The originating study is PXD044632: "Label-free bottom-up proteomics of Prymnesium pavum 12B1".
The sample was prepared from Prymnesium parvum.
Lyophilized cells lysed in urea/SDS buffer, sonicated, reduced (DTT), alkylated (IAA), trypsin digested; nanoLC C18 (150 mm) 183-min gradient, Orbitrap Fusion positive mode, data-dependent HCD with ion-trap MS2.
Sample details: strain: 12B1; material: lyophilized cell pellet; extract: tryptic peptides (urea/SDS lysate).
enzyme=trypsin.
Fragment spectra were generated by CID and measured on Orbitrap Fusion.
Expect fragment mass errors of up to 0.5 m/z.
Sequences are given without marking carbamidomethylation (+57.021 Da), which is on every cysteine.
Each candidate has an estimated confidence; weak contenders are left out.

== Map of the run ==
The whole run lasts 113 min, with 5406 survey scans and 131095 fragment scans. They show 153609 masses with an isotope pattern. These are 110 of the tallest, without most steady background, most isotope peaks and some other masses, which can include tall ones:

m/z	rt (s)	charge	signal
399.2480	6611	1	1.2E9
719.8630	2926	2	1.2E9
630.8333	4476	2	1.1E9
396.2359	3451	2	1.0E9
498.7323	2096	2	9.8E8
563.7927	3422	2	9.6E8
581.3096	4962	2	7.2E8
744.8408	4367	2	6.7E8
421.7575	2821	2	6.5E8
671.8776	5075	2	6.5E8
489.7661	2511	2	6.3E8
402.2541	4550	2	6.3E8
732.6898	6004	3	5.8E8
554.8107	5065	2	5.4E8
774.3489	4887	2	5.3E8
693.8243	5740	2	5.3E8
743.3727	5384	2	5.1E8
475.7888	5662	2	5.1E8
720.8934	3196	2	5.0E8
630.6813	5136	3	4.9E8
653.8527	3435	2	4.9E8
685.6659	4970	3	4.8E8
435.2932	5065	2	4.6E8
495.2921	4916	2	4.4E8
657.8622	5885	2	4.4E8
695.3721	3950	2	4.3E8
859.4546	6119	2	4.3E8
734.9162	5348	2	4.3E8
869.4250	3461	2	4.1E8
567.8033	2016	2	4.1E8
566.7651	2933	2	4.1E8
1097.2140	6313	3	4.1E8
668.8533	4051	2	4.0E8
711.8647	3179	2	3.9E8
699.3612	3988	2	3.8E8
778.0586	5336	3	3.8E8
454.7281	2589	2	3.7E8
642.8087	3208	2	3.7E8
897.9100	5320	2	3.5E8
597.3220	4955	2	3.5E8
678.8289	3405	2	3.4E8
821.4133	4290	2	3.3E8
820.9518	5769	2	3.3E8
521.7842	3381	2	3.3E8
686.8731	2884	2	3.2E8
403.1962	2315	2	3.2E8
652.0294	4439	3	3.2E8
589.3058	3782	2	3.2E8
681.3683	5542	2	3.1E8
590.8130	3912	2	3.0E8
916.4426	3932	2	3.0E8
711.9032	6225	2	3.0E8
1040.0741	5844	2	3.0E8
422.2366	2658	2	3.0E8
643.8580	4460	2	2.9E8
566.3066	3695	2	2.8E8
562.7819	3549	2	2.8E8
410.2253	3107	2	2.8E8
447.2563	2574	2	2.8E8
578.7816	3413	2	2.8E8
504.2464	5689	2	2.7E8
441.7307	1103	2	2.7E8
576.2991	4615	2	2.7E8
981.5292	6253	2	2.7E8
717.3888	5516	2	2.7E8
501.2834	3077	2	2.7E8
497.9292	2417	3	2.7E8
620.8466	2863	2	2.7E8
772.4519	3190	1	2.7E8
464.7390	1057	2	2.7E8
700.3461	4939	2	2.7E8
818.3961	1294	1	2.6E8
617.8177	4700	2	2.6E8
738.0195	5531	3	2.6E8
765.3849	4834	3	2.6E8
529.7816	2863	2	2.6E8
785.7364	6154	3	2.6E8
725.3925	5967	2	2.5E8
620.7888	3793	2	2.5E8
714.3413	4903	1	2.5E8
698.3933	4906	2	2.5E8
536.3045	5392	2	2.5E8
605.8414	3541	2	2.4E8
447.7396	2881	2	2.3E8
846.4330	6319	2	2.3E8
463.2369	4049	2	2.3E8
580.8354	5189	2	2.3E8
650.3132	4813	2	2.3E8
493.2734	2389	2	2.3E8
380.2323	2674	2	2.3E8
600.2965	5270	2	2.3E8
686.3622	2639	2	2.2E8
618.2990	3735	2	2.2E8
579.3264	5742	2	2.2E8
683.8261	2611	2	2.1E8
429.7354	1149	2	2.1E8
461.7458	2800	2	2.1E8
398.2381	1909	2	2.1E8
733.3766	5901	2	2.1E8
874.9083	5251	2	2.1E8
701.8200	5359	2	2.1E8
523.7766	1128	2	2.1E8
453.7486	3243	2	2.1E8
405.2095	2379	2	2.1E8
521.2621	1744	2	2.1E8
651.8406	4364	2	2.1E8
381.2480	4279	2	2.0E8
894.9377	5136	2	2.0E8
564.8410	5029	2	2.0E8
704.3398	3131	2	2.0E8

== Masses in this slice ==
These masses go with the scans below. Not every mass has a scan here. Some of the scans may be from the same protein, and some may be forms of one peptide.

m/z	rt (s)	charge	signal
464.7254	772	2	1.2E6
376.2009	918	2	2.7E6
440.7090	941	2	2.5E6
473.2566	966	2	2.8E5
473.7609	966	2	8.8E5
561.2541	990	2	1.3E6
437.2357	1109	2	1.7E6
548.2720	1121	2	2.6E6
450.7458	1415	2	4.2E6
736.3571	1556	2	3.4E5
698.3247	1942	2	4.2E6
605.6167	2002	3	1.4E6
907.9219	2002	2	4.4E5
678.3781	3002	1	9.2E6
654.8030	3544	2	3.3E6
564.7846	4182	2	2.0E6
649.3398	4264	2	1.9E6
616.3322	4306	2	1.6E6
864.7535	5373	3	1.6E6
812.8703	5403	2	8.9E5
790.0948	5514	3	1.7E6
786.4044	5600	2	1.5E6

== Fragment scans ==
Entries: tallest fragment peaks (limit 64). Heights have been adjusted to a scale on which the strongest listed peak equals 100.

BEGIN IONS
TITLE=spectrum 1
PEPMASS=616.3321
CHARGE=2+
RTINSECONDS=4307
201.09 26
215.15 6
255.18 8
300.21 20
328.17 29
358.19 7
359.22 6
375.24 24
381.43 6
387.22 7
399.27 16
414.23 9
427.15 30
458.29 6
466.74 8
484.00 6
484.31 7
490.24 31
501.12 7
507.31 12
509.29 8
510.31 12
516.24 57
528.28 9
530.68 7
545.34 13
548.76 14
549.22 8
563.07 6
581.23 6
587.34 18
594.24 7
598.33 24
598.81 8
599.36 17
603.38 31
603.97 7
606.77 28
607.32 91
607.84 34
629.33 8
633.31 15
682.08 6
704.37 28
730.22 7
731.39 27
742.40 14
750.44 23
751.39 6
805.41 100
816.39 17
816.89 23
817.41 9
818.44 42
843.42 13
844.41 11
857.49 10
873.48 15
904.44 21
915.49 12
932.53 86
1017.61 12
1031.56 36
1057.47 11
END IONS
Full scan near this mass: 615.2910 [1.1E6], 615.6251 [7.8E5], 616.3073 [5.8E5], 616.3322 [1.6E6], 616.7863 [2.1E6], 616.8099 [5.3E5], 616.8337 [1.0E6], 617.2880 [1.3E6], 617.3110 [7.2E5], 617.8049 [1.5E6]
Rank 1: SLVNSQLDSLR, probability 99%
Source protein: Glycosyltransferase family 25 protein (AB1Y20_020767, A0AB34JYF0)
Fragment ions: 375.24 (y_3), 490.24 (y_4), 603.38 (y_5), 731.39 (y_6), 818.44 (y_7), 932.53 (y_8), 466.74 (y_8++), 1031.56 (y_9), 516.24 (y_9++), 201.09 (b_2), 300.21 (b_3), 414.23 (b_4), 629.33 (b_6), 742.40 (b_7), 857.49 (b_8), 1057.47 (b_10), 358.19 (y_3-NH3), 915.49 (y_8-NH3), 484.31 (b_5-NH3), 607.32 (parent-H2O++)

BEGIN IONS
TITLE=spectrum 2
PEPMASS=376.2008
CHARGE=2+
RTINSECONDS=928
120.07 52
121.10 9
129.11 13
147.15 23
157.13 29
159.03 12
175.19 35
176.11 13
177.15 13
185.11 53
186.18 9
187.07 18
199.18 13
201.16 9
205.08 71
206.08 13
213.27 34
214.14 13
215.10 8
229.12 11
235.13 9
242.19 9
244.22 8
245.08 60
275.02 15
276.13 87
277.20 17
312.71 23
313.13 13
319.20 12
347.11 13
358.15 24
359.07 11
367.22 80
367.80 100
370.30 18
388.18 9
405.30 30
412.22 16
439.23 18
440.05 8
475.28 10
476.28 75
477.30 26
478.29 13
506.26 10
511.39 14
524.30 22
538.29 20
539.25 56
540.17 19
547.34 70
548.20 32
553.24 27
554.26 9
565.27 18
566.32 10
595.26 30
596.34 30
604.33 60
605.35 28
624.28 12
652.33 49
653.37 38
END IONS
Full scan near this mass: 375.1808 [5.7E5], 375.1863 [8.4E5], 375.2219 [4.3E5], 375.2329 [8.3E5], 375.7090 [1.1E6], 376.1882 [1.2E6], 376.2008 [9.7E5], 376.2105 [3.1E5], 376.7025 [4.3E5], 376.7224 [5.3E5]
Rank 1: VGGVYEK, probability 99%
Source protein: Parahox neighbor (AB1Y20_014783, A0AB34IBV9)
Fragment ions: 147.15 (y_1), 276.13 (y_2), 439.23 (y_3), 538.29 (y_4), 595.26 (y_5), 652.33 (y_6), 157.13 (b_2), 214.14 (b_3), 313.13 (b_4), 476.28 (b_5), 129.11 (a_2 or y_1-H2O), 367.22 (parent-H2O++), 477.30 (b_5 isotope)

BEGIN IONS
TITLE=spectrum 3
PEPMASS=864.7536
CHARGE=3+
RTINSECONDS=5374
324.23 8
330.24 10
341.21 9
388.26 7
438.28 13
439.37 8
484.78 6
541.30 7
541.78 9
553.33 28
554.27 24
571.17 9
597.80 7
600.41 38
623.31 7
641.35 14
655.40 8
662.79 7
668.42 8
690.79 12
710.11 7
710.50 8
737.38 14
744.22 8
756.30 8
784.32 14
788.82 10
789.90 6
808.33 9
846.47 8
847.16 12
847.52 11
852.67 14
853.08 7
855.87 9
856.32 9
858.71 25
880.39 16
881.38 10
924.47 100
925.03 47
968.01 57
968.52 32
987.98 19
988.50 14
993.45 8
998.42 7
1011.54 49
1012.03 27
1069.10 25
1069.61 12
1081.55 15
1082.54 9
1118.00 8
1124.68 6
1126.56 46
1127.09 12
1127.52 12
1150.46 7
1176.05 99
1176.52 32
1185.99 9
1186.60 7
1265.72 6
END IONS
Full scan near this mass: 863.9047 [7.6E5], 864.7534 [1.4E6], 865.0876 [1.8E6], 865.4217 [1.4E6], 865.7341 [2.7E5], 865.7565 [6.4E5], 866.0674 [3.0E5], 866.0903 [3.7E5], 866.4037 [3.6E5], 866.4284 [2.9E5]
Rank 1: QIVDDSSPEEQVALLCAHPDLAGK, probability 99%
Source protein: Parahox neighbor (AB1Y20_014783, A0AB34IBV9)
Fragment ions: 388.26 (y_4), 600.41 (y_6), 737.38 (y_7), 808.33 (y_8), 968.52 (y_9), 484.78 (y_9++), 1081.55 (y_10), 597.80 (y_11++), 1265.72 (y_12), 924.47 (y_17++), 968.01 (y_18++), 1011.54 (y_19++), 1069.10 (y_20++), 1126.56 (y_21++), 1176.05 (y_22++), 341.21 (b_3), 571.17 (b_5), 756.30 (b_14++), 324.23 (b_3-NH3), 438.28 (b_4-H2O), 553.33 (b_5-H2O), 641.35 (b_6-NH3), 655.40 (b_12-H2O++), 690.79 (b_13-H2O++), 987.98 (b_18-H2O++), 1082.54 (y_10 isotope)

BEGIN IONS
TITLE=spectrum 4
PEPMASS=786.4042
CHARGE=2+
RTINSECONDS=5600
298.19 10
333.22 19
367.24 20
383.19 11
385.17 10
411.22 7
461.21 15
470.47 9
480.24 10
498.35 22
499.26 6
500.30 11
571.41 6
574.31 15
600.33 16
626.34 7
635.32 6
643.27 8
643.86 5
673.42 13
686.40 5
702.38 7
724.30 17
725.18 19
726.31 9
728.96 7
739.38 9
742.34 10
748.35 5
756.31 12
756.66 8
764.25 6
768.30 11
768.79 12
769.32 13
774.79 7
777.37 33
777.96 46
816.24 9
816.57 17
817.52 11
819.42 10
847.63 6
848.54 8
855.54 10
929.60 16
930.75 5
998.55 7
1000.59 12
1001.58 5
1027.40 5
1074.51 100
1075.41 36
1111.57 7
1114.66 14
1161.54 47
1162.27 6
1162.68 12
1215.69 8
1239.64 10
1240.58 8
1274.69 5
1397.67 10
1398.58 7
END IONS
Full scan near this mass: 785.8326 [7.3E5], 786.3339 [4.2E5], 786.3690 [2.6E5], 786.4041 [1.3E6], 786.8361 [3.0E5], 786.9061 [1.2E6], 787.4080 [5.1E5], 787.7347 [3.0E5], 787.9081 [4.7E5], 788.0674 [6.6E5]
Rank 1: DQLTNAINQLQGTR, probability 99%
Source protein: CCHC-type domain-containing protein (AB1Y20_022368, A0AB34JG45)
Fragment ions: 333.22 (y_3), 461.21 (y_4), 574.31 (y_5), 702.38 (y_6), 816.57 (y_7), 929.60 (y_8), 1000.59 (y_9), 1114.66 (y_10), 1215.69 (y_11), 728.96 (y_13++), 643.27 (b_6), 756.31 (b_7), 998.55 (b_9), 1111.57 (b_10), 1239.64 (b_11), 1397.67 (b_13), 626.34 (b_6-NH3), 739.38 (b_7-NH3), 777.37 (parent-H2O++), 817.52 (y_7 isotope), 930.75 (y_8 isotope), 1001.58 (y_9 isotope), 1240.58 (b_11 isotope), 1398.58 (b_13 isotope)

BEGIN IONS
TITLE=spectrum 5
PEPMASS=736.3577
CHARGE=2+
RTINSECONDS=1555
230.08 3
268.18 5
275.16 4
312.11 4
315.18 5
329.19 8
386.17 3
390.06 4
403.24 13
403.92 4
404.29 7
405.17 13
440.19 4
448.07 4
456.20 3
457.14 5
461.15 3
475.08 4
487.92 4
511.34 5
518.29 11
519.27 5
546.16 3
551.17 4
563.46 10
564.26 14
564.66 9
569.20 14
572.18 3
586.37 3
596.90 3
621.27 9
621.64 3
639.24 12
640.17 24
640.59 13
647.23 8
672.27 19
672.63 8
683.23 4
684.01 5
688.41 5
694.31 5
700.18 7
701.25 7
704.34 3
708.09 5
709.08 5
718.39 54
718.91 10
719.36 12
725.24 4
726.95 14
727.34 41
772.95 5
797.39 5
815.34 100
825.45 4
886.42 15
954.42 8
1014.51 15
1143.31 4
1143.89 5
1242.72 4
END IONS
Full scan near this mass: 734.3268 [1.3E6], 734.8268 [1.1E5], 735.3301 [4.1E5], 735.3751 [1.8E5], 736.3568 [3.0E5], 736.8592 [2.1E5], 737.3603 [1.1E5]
Rank 1: QTVEQAPAEGAGSAR, probability 99%
Source protein: Transcription factor CBF/NF-Y/archaeal histone domain-containing protein (AB1Y20_015966, A0AB34K215)
Fragment ions: 390.06 (y_4), 461.15 (y_5), 518.29 (y_6), 647.23 (y_7), 718.39 (y_8), 815.34 (y_9), 886.42 (y_10), 1014.51 (y_11), 1242.72 (y_13), 672.27 (y_14++), 230.08 (b_2), 329.19 (b_3), 586.37 (b_5), 825.45 (b_8), 954.42 (b_9), 701.25 (y_8-NH3), 563.46 (y_12-H2O++), 312.11 (b_3-NH3), 440.19 (b_4-H2O), 569.20 (b_5-NH3), 639.24 (b_6-H2O), 640.17 (b_6-NH3), 727.34 (parent-H2O++), 519.27 (y_6 isotope)

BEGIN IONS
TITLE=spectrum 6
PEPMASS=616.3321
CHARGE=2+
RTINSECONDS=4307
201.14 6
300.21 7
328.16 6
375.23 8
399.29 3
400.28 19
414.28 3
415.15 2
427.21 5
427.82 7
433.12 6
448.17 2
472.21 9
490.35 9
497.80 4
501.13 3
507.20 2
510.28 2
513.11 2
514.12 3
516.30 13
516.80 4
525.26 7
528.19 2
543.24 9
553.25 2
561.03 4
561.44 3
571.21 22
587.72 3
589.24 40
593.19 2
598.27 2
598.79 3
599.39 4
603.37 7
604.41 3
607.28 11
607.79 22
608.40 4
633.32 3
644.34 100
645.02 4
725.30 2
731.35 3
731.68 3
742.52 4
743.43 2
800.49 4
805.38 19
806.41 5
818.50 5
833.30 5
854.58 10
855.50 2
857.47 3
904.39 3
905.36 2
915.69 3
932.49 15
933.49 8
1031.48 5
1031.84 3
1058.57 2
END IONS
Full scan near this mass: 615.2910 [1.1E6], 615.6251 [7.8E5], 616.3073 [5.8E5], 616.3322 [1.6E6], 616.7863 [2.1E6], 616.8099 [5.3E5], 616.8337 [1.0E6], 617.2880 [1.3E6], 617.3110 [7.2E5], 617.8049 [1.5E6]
Same precursor as scan 1 and at about the same time. Shared peaks include scan 1's y_3, y_4, y_5, y_6, y_7, y_8, y_9 and y_9++.
Rank 1: SLVNSQLDSLR, probability 99%
Source protein: Glycosyltransferase family 25 protein (AB1Y20_020767, A0AB34JYF0)
Fragment ions: 375.23 (y_3), 490.35 (y_4), 603.37 (y_5), 731.35 (y_6), 818.50 (y_7), 932.49 (y_8), 1031.48 (y_9), 516.30 (y_9++), 201.14 (b_2), 300.21 (b_3), 414.28 (b_4), 742.52 (b_7), 857.47 (b_8), 472.21 (y_4-H2O), 800.49 (y_7-H2O), 607.28 (parent-H2O++), 604.41 (y_5 isotope), 743.43 (b_7 isotope), 933.49 (y_8 isotope)

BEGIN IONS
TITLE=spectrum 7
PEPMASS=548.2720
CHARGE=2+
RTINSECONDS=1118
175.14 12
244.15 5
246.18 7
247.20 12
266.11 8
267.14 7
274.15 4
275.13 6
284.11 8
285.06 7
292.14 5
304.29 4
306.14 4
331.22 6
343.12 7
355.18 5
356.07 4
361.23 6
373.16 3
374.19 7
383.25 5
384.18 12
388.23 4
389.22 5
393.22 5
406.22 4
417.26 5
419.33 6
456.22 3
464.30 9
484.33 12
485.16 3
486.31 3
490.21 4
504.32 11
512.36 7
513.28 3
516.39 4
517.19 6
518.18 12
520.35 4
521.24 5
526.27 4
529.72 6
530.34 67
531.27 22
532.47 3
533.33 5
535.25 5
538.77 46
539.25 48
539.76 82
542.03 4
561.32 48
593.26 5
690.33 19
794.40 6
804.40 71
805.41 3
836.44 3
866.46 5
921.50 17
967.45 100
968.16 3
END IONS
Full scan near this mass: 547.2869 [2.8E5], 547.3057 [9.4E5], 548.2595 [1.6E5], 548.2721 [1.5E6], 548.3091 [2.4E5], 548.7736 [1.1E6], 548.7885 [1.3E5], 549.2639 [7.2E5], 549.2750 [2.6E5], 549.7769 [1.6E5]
Rank 1: KYNEGSLER, probability 99%
Source protein: Sec1-like protein (AB1Y20_000015, A0AB34K790)
Fragment ions: 175.14 (y_1), 304.29 (y_2), 417.26 (y_3), 504.32 (y_4), 561.32 (y_5), 690.33 (y_6), 804.40 (y_7), 967.45 (y_8), 484.33 (y_8++), 292.14 (b_2), 406.22 (b_3), 535.25 (b_4), 921.50 (b_8), 486.31 (y_4-H2O), 274.15 (b_2-H2O), 275.13 (b_2-NH3), 388.23 (b_3-H2O), 389.22 (b_3-NH3), 517.19 (b_4-H2O), 518.18 (b_4-NH3), 539.76 (parent-H2O++), 805.41 (y_7 isotope)

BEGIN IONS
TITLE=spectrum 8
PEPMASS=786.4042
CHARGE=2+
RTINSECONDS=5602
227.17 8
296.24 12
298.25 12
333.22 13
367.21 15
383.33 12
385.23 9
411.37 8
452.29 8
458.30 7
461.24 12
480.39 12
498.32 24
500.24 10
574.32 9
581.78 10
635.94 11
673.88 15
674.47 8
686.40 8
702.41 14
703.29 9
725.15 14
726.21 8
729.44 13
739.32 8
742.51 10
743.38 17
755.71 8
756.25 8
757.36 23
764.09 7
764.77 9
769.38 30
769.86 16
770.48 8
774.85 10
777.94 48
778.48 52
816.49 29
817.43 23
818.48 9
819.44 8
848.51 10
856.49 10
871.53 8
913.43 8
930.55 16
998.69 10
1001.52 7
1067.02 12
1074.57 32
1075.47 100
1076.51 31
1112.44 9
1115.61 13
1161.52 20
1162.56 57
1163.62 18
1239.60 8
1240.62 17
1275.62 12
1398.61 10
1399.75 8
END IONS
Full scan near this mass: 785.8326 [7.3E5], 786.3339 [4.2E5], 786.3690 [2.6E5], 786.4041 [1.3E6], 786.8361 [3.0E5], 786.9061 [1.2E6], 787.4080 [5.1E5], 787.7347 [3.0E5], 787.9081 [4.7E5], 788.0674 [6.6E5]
The same precursor as scan 4 and at about the same time. The peaks in common include that scan's b_7, b_9, b_11, y_3, y_4, y_5, y_6 and y_7.
Rank 1: DQLTNAINQLQGTR, probability 90%
Source protein: CCHC-type domain-containing protein (AB1Y20_022368, A0AB34JG45)
Fragment ions: 333.22 (y_3), 461.24 (y_4), 574.32 (y_5), 702.41 (y_6), 816.49 (y_7), 458.30 (b_4), 756.25 (b_7), 998.69 (b_9), 1239.60 (b_11), 227.17 (b_2-NH3), 739.32 (b_7-NH3)

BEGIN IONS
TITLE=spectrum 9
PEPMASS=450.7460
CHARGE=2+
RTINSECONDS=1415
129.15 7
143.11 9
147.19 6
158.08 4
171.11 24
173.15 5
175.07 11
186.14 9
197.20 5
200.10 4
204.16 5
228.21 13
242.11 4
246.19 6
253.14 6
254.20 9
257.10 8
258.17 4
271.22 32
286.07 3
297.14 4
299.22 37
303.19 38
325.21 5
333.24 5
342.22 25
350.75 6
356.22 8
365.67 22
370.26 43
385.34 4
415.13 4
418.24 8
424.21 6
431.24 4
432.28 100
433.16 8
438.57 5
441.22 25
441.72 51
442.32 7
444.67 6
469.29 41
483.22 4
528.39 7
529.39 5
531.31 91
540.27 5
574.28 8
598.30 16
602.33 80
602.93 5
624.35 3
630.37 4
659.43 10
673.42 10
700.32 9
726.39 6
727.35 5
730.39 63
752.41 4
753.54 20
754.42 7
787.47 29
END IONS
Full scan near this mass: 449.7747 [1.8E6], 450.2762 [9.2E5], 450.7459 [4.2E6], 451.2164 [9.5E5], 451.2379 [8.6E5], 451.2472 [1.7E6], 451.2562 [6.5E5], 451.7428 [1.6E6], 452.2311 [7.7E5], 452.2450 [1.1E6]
Rank 1: LGGAAVEGAR, probability 99%
Source protein: Parahox neighbor (AB1Y20_014783, A0AB34IBV9)
Fragment ions: 175.07 (y_1), 246.19 (y_2), 303.19 (y_3), 432.28 (y_4), 531.31 (y_5), 602.33 (y_6), 673.42 (y_7), 730.39 (y_8), 365.67 (y_8++), 787.47 (y_9), 171.11 (b_2), 299.22 (b_4), 370.26 (b_5), 469.29 (b_6), 598.30 (b_7), 726.39 (b_9), 158.08 (y_1-NH3), 143.11 (a_2), 200.10 (a_3), 271.22 (a_4), 342.22 (a_5), 228.21 (b_3 or y_2-H2O), 441.72 (parent-H2O++), 433.16 (y_4 isotope)

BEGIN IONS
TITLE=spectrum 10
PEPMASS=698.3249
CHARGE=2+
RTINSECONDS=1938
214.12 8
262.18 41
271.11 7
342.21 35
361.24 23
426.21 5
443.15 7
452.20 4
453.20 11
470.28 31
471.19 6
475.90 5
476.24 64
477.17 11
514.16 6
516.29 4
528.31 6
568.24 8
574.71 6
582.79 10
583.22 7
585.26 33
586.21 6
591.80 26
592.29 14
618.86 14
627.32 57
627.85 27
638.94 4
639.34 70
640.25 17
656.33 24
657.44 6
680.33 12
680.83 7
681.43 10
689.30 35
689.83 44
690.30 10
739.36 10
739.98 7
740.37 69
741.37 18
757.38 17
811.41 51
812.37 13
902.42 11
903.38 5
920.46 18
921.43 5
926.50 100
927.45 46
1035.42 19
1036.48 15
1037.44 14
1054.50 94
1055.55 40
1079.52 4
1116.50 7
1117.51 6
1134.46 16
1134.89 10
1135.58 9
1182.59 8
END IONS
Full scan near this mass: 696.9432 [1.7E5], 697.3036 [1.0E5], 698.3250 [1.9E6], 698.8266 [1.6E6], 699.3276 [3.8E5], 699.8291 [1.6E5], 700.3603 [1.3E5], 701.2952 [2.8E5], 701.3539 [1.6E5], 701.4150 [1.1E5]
Rank 1: AAAQQDATYDVSR, probability 99%
Source protein: Sec1-like protein (AB1Y20_000015, A0AB34K790)
Fragment ions: 262.18 (y_2), 361.24 (y_3), 476.24 (y_4), 639.34 (y_5), 740.37 (y_6), 811.41 (y_7), 926.50 (y_8), 1054.50 (y_9), 1182.59 (y_10), 591.80 (y_10++), 627.32 (y_11++), 214.12 (b_3), 342.21 (b_4), 470.28 (b_5), 585.26 (b_6), 656.33 (b_7), 757.38 (b_8), 920.46 (b_9), 1035.42 (b_10), 1134.46 (b_11), 582.79 (y_10-H2O++), 452.20 (b_5-H2O), 453.20 (b_5-NH3), 568.24 (b_6-NH3), 739.36 (b_8-H2O), 902.42 (b_9-H2O), 1116.50 (b_11-H2O), 689.30 (parent-H2O++), 471.19 (b_5 isotope), 477.17 (y_4 isotope), 586.21 (b_6 isotope), 640.25 (y_5 isotope), 657.44 (b_7 isotope), 741.37 (y_6 isotope), 812.37 (y_7 isotope), 921.43 (b_9 isotope), 927.45 (y_8 isotope), 1055.55 (y_9 isotope)

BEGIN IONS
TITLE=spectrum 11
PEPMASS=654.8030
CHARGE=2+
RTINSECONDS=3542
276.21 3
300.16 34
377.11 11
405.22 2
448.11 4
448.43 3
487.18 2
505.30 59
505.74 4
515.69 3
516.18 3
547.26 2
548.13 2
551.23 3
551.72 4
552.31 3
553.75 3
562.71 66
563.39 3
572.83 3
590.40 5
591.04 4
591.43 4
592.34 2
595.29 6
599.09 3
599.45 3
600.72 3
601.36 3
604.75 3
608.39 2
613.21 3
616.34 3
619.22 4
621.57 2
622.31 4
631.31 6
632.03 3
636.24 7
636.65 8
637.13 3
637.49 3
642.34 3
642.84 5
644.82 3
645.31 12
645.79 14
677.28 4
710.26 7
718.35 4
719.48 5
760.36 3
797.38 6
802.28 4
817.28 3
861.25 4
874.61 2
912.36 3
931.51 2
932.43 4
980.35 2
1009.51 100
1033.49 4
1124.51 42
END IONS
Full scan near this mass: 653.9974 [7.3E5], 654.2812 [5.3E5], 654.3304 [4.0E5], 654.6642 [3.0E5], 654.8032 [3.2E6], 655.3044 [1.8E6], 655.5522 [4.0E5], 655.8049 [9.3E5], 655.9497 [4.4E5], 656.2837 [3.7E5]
Rank 1: ALDPDSDFATTR, probability 99%
Source protein: Uncharacterized protein (AB1Y20_017824, A0AB34JPU7)
Fragment ions: 276.21 (y_2), 377.11 (y_3), 595.29 (y_5), 710.26 (y_6), 797.38 (y_7), 912.36 (y_8), 1009.51 (y_9), 505.30 (y_9++), 1124.51 (y_10), 562.71 (y_10++), 300.16 (b_3), 932.43 (b_9), 1033.49 (b_10), 645.79 (parent-H2O++)

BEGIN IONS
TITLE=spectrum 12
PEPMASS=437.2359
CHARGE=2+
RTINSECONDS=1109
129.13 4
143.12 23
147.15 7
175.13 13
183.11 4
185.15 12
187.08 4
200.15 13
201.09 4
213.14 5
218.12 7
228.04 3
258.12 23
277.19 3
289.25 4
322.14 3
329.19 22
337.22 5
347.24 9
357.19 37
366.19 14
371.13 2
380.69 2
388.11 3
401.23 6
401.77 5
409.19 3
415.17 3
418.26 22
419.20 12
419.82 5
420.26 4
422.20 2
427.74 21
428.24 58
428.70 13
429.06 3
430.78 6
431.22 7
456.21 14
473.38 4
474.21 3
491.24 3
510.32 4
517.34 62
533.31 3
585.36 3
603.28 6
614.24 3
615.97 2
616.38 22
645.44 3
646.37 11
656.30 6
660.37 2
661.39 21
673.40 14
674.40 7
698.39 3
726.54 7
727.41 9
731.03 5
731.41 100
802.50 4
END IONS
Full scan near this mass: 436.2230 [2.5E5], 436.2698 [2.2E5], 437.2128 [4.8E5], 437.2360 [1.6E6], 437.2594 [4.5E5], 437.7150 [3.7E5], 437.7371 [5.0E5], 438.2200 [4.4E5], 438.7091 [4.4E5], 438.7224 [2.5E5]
Rank 1: AADVVEAAK, probability 99%
Source protein: NADP-dependent oxidoreductase domain-containing protein (AB1Y20_017260, A0AB34JLK4)
Fragment ions: 147.15 (y_1), 218.12 (y_2), 289.25 (y_3), 418.26 (y_4), 517.34 (y_5), 616.38 (y_6), 731.41 (y_7), 366.19 (y_7++), 802.50 (y_8), 401.77 (y_8++), 143.12 (b_2), 258.12 (b_3), 357.19 (b_4), 456.21 (b_5), 585.36 (b_6), 656.30 (b_7), 727.41 (b_8), 129.13 (y_1-H2O), 200.15 (y_2-H2O), 401.23 (y_4-NH3), 329.19 (a_4), 428.24 (parent-H2O++)

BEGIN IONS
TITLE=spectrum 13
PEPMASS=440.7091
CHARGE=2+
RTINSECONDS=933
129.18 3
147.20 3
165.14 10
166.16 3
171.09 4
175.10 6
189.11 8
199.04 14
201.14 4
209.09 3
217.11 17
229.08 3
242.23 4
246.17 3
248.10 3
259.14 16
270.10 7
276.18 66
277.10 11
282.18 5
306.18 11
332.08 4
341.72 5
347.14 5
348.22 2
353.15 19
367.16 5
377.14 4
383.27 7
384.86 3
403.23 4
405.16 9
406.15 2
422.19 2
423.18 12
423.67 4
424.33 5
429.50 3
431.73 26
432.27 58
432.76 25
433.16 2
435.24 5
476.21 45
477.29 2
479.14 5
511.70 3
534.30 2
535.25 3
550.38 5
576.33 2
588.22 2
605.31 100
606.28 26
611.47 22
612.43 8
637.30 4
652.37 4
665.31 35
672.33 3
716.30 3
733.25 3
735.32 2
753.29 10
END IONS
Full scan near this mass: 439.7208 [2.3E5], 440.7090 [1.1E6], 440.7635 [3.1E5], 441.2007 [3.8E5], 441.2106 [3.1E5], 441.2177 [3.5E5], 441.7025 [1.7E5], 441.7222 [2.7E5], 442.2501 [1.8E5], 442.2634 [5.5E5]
Rank 1: FQEETAR, probability 98%
Source protein: Sec1-like protein (AB1Y20_000015, A0AB34K790)
Fragment ions: 175.10 (y_1), 246.17 (y_2), 347.14 (y_3), 476.21 (y_4), 605.31 (y_5), 733.25 (y_6), 276.18 (b_2), 405.16 (b_3), 534.30 (b_4), 229.08 (y_2-NH3), 588.22 (y_5-NH3), 716.30 (y_6-NH3), 259.14 (b_2-NH3), 248.10 (a_2), 377.14 (a_3), 431.73 (parent-H2O++), 406.15 (b_3 isotope), 477.29 (y_4 isotope), 606.28 (y_5 isotope)

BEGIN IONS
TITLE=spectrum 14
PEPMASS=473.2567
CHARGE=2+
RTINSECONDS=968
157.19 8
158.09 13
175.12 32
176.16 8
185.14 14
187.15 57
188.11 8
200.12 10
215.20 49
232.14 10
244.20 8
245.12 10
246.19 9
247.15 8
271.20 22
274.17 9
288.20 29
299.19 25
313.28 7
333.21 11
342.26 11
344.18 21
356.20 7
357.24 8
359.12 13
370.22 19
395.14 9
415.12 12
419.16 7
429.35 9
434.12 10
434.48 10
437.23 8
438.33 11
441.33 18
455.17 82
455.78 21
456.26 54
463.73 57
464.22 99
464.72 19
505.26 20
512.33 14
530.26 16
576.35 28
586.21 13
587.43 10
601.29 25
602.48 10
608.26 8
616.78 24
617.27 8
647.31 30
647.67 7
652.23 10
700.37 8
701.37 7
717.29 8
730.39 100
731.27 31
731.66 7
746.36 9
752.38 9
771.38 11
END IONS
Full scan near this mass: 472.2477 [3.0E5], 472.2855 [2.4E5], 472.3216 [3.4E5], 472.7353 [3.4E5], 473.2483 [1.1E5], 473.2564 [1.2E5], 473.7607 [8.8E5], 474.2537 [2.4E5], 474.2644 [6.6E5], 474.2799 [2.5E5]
Rank 1: AGAVAAATTGR, probability 99%
Source protein: S1 motif domain-containing protein (AB1Y20_000210, A0AB34K8C1)
Fragment ions: 175.12 (y_1), 232.14 (y_2), 333.21 (y_3), 434.12 (y_4), 505.26 (y_5), 576.35 (y_6), 647.31 (y_7), 746.36 (y_8), 200.12 (b_3), 299.19 (b_4), 370.22 (b_5), 441.33 (b_6), 512.33 (b_7), 771.38 (b_10), 157.19 (y_1-H2O), 158.09 (y_1-NH3), 244.20 (y_5-H2O++), 271.20 (a_4), 464.22 (parent-H2O++)

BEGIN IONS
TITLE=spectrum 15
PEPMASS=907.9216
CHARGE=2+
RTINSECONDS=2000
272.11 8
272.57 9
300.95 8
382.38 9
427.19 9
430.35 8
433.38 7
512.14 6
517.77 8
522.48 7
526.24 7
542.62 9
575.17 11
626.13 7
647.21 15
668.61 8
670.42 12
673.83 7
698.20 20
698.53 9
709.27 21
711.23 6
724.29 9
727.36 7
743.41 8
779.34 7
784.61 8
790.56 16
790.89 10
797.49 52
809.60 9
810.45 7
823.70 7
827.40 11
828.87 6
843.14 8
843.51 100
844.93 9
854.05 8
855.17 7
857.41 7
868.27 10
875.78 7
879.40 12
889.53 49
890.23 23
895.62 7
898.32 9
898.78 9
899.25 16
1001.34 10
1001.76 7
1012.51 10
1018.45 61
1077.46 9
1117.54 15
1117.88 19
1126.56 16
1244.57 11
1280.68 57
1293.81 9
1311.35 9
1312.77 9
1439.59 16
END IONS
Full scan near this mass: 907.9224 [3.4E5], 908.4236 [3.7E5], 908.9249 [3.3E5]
Rank 1: YAYHYVTNNNAQQTK, probability 99%
Source protein: Sec1-like protein (AB1Y20_000015, A0AB34K790)
Fragment ions: 575.17 (y_5), 1018.45 (y_9), 1117.54 (y_10), 1280.68 (y_11), 709.27 (y_12++), 790.89 (y_13++), 698.20 (b_5), 797.49 (b_6), 898.32 (b_7), 1012.51 (b_8), 1126.56 (b_9), 1311.35 (b_11), 1439.59 (b_12), 784.61 (b_13++), 779.34 (b_6-H2O), 670.42 (a_5), 899.25 (parent-H2O++)

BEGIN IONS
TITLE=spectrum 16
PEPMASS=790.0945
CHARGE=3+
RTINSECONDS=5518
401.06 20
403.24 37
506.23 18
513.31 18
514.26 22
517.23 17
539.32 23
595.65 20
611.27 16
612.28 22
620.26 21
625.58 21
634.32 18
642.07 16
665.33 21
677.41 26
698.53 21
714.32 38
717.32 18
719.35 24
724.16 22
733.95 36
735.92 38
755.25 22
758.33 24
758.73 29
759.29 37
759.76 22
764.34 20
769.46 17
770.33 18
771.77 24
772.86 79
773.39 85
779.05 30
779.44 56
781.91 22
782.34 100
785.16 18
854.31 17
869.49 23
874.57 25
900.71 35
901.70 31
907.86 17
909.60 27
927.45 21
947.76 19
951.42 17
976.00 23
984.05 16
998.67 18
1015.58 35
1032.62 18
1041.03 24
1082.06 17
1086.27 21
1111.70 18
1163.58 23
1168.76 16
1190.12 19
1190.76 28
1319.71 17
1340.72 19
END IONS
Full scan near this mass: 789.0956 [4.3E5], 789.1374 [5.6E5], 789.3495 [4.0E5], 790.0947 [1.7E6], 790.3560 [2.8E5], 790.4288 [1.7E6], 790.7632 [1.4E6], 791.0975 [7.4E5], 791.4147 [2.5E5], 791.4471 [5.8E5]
Rank 1: not identified

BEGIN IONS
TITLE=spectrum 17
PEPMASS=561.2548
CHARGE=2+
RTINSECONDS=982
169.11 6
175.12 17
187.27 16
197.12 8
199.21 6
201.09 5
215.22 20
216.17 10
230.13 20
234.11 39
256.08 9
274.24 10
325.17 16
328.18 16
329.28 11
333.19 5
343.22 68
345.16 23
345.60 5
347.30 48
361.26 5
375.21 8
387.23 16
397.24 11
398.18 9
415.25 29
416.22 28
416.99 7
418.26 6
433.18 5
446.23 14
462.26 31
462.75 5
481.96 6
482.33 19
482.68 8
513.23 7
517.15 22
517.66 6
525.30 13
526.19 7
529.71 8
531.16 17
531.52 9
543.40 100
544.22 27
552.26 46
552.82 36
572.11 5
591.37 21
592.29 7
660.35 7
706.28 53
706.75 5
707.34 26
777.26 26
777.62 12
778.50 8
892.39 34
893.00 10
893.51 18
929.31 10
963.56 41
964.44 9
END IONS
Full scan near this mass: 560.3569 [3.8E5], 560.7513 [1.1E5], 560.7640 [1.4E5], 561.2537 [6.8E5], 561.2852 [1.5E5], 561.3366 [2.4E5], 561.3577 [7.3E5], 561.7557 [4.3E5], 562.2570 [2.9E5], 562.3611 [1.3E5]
Rank 1: SAADADESTVR, probability 99%
Source protein: Uncharacterized protein (AB1Y20_017824, A0AB34JPU7)
Fragment ions: 175.12 (y_1), 274.24 (y_2), 375.21 (y_3), 462.26 (y_4), 591.37 (y_5), 706.28 (y_6), 777.26 (y_7), 892.39 (y_8), 963.56 (y_9), 482.33 (y_9++), 517.66 (y_10++), 230.13 (b_3), 345.16 (b_4), 531.16 (b_6), 660.35 (b_7), 513.23 (b_6-H2O), 929.31 (b_10-H2O), 552.26 (parent-H2O++), 592.29 (y_5 isotope), 964.44 (y_9 isotope)

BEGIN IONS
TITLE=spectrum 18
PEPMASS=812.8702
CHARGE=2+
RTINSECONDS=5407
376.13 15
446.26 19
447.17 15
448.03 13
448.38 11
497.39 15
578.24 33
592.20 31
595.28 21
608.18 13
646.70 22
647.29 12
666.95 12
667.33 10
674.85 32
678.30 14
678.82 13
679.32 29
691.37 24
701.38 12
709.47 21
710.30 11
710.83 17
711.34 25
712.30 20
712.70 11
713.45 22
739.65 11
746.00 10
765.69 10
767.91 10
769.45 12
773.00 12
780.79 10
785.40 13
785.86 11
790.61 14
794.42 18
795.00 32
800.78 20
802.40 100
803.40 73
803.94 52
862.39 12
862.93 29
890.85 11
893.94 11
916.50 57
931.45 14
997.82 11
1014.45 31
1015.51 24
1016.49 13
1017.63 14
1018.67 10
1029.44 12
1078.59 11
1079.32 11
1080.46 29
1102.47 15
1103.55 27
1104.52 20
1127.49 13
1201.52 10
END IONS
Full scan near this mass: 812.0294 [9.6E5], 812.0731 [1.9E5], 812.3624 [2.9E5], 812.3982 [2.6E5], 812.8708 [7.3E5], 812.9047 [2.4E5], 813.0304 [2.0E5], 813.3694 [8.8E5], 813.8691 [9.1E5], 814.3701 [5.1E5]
Rank 1: EFFGDINPQMAEAR, probability 90%
Source protein: H(+)-exporting diphosphatase (AB1Y20_013839, A0AB34IG66)
Fragment ions: 446.26 (y_4), 802.40 (y_7), 916.50 (y_8), 1029.44 (y_9), 1201.52 (y_11), 674.85 (y_12++), 709.47 (b_6), 785.40 (y_7-NH3), 578.24 (b_5-H2O), 691.37 (b_6-H2O), 803.94 (parent-H2O++), 710.30 (b_6 isotope)

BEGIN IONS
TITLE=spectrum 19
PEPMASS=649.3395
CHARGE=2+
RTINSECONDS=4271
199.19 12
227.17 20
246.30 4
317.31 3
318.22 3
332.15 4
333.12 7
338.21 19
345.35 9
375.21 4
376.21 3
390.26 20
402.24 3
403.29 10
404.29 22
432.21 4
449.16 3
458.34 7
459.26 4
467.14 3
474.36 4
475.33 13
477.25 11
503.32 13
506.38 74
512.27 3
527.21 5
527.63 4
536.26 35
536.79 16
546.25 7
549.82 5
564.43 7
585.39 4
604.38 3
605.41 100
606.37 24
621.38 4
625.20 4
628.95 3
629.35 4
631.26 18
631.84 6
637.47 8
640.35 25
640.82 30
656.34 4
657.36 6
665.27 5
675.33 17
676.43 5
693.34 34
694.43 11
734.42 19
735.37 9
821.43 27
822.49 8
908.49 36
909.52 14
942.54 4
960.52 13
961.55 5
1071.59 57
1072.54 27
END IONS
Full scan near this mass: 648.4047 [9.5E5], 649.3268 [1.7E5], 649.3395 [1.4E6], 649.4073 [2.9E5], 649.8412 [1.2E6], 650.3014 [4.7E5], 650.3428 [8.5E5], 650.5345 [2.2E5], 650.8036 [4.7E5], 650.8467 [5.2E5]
Rank 1: LLYSSEPGIYR, probability 99%
Source protein: Plastid lipid-associated protein/fibrillin conserved domain-containing protein (AB1Y20_005994, A0AB34J3F1)
Fragment ions: 338.21 (y_2), 605.41 (y_5), 734.42 (y_6), 821.43 (y_7), 908.49 (y_8), 1071.59 (y_9), 536.26 (y_9++), 227.17 (b_2), 390.26 (b_3), 477.25 (b_4), 564.43 (b_5), 693.34 (b_6), 960.52 (b_9), 546.25 (b_5-H2O), 675.33 (b_6-H2O), 942.54 (b_9-H2O), 199.19 (a_2), 640.35 (parent-H2O++), 606.37 (y_5 isotope), 676.43 (b_6-H2O isotope), 694.43 (b_6 isotope), 735.37 (y_6 isotope), 822.49 (y_7 isotope), 909.52 (y_8 isotope), 961.55 (b_9 isotope), 1072.54 (y_9 isotope)

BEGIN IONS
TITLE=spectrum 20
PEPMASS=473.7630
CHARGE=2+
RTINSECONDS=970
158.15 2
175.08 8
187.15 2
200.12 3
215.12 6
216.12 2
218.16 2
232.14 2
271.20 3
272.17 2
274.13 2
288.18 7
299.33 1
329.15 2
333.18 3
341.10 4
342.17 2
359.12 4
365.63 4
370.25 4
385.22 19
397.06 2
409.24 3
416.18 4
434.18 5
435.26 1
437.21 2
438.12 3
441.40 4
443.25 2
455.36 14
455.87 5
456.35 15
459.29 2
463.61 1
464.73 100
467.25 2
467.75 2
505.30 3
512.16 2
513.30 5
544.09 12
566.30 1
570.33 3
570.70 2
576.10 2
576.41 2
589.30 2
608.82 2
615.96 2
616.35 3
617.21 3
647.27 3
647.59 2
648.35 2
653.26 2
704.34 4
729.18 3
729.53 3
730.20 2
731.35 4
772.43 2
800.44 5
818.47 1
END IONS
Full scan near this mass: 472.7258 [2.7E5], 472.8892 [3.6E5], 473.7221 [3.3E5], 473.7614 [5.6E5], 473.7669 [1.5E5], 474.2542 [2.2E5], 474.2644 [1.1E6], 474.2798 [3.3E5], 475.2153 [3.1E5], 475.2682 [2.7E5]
Rank 1: AGAVAAATTGR at M+1, probability 90%
Source protein: S1 motif domain-containing protein (AB1Y20_000210, A0AB34K8C1)
Fragment ions: 175.08 (y_1), 333.18 (y_3), 434.18 (y_4), 505.30 (y_5), 576.41 (y_6), 647.27 (y_7), 409.24 (y_9++), 200.12 (b_3), 370.25 (b_5), 158.15 (y_1-NH3), 215.12 (y_2-NH3), 416.18 (y_4-H2O), 800.44 (y_9-NH3), 271.20 (a_4), 464.73 (parent-H2O++), 435.26 (y_4 isotope)

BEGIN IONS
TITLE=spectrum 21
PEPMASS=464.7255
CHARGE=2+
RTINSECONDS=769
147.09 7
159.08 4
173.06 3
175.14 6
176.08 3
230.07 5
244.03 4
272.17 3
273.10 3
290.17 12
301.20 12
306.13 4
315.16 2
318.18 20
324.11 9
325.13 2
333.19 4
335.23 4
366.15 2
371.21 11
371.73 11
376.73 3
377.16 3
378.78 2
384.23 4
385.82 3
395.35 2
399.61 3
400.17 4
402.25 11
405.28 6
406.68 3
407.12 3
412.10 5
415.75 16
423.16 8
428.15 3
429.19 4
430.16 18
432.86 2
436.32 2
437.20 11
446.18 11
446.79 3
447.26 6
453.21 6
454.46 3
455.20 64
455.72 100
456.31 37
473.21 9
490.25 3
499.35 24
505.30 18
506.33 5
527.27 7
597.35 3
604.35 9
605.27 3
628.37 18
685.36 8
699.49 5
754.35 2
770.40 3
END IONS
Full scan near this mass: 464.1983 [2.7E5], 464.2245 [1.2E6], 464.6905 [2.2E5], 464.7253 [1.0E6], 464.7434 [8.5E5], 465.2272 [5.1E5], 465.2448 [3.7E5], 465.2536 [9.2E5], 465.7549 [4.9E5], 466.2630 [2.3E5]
Rank 1: DGAGEPVQR, probability 99%
Source protein: CCHC-type domain-containing protein (AB1Y20_022368, A0AB34JG45)
Fragment ions: 175.14 (y_1), 402.25 (y_3), 499.35 (y_4), 628.37 (y_5), 685.36 (y_6), 173.06 (b_2), 244.03 (b_3), 301.20 (b_4), 430.16 (b_5), 527.27 (b_6), 754.35 (b_8), 384.23 (y_3-H2O), 412.10 (b_5-H2O), 455.72 (parent-H2O++)

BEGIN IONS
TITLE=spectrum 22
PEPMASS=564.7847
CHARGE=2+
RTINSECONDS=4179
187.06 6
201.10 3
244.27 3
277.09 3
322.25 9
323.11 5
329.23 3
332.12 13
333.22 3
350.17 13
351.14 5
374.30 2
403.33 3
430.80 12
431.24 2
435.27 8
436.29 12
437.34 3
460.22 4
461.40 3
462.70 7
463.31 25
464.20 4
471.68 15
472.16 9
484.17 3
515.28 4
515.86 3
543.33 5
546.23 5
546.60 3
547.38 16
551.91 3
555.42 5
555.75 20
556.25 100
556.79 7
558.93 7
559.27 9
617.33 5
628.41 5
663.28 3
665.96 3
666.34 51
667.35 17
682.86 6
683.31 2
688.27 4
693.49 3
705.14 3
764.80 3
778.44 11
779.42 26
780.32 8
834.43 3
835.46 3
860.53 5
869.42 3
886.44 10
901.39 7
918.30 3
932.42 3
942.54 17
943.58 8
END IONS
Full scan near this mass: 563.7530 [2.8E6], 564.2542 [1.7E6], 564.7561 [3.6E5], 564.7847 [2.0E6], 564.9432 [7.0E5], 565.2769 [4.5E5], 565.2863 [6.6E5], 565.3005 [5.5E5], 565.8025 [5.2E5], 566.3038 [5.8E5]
Rank 1: VSYLTENFR, probability 99%
Source protein: Plastid lipid-associated protein/fibrillin conserved domain-containing protein (AB1Y20_005994, A0AB34J3F1)
Fragment ions: 436.29 (y_3), 666.34 (y_5), 779.42 (y_6), 942.54 (y_7), 471.68 (y_7++), 515.28 (y_8++), 187.06 (b_2), 350.17 (b_3), 463.31 (b_4), 693.49 (b_6), 332.12 (b_3-H2O), 435.27 (a_4), 322.25 (y_2 or a_3), 556.25 (parent-H2O++), 437.34 (y_3 isotope), 464.20 (b_4 isotope), 667.35 (y_5 isotope), 780.32 (y_6 isotope), 943.58 (y_7 isotope)

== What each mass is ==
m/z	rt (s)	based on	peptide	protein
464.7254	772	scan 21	DGAGEPVQR	CCHC-type domain-containing protein (A0AB34JG45)
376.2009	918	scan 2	VGGVYEK	Parahox neighbor (A0AB34IBV9)
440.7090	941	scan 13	FQEETAR	Sec1-like protein (A0AB34K790)
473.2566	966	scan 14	AGAVAAATTGR	S1 motif domain-containing protein (A0AB34K8C1)
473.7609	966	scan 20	AGAVAAATTGR at M+1	S1 motif domain-containing protein (A0AB34K8C1)
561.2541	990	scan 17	SAADADESTVR	Uncharacterized protein (A0AB34JPU7)
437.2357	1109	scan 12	AADVVEAAK	NADP-dependent oxidoreductase domain-containing protein (A0AB34JLK4)
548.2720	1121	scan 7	KYNEGSLER	Sec1-like protein (A0AB34K790)
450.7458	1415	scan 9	LGGAAVEGAR	Parahox neighbor (A0AB34IBV9)
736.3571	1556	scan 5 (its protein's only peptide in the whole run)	QTVEQAPAEGAGSAR	Transcription factor CBF/NF-Y/archaeal histone domain-containing protein (A0AB34K215) (rests on one peptide)
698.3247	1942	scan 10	AAAQQDATYDVSR	Sec1-like protein (A0AB34K790)
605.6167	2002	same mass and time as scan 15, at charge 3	YAYHYVTNNNAQQTK	Sec1-like protein (A0AB34K790)
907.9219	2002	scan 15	YAYHYVTNNNAQQTK	Sec1-like protein (A0AB34K790)
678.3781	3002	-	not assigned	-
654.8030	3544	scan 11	ALDPDSDFATTR	Uncharacterized protein (A0AB34JPU7)
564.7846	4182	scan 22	VSYLTENFR	Plastid lipid-associated protein/fibrillin conserved domain-containing protein (A0AB34J3F1)
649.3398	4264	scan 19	LLYSSEPGIYR	Plastid lipid-associated protein/fibrillin conserved domain-containing protein (A0AB34J3F1)
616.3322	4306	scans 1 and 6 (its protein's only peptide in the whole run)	SLVNSQLDSLR	Glycosyltransferase family 25 protein (A0AB34JYF0) (rests on one peptide)
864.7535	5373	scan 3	QIVDDSSPEEQVALLCAHPDLAGK	Parahox neighbor (A0AB34IBV9)
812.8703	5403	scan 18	EFFGDINPQMAEAR	H(+)-exporting diphosphatase (A0AB34IG66)
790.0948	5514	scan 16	not assigned	-
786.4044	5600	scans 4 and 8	DQLTNAINQLQGTR	CCHC-type domain-containing protein (A0AB34JG45)

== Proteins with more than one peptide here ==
- Scans 2, 3 and 9: 3 peptides of Parahox neighbor (AB1Y20_014783, A0AB34IBV9). These scans cover residues 18-24, 50-73 and 219-228 of its 290 residues.
- Scans 4, 8 and 21: 2 peptides of CCHC-type domain-containing protein (AB1Y20_022368, A0AB34JG45). These scans cover residues 135-148 and 339-347 of its 367 residues.
- Scans 7, 10, 13 and 15: 4 peptides of Sec1-like protein (AB1Y20_000015, A0AB34K790). These scans cover residues 320-334, 399-405, 419-427 and 530-542 of its 647 residues.
- Scans 11 and 17: 2 peptides of Uncharacterized protein (AB1Y20_017824, A0AB34JPU7). These scans cover residues 54-64 and 274-285 of its 501 residues.
- Scans 19 and 22: 2 peptides of Plastid lipid-associated protein/fibrillin conserved domain-containing protein (AB1Y20_005994, A0AB34J3F1). These scans cover residues 94-104 and 298-306 of its 331 residues.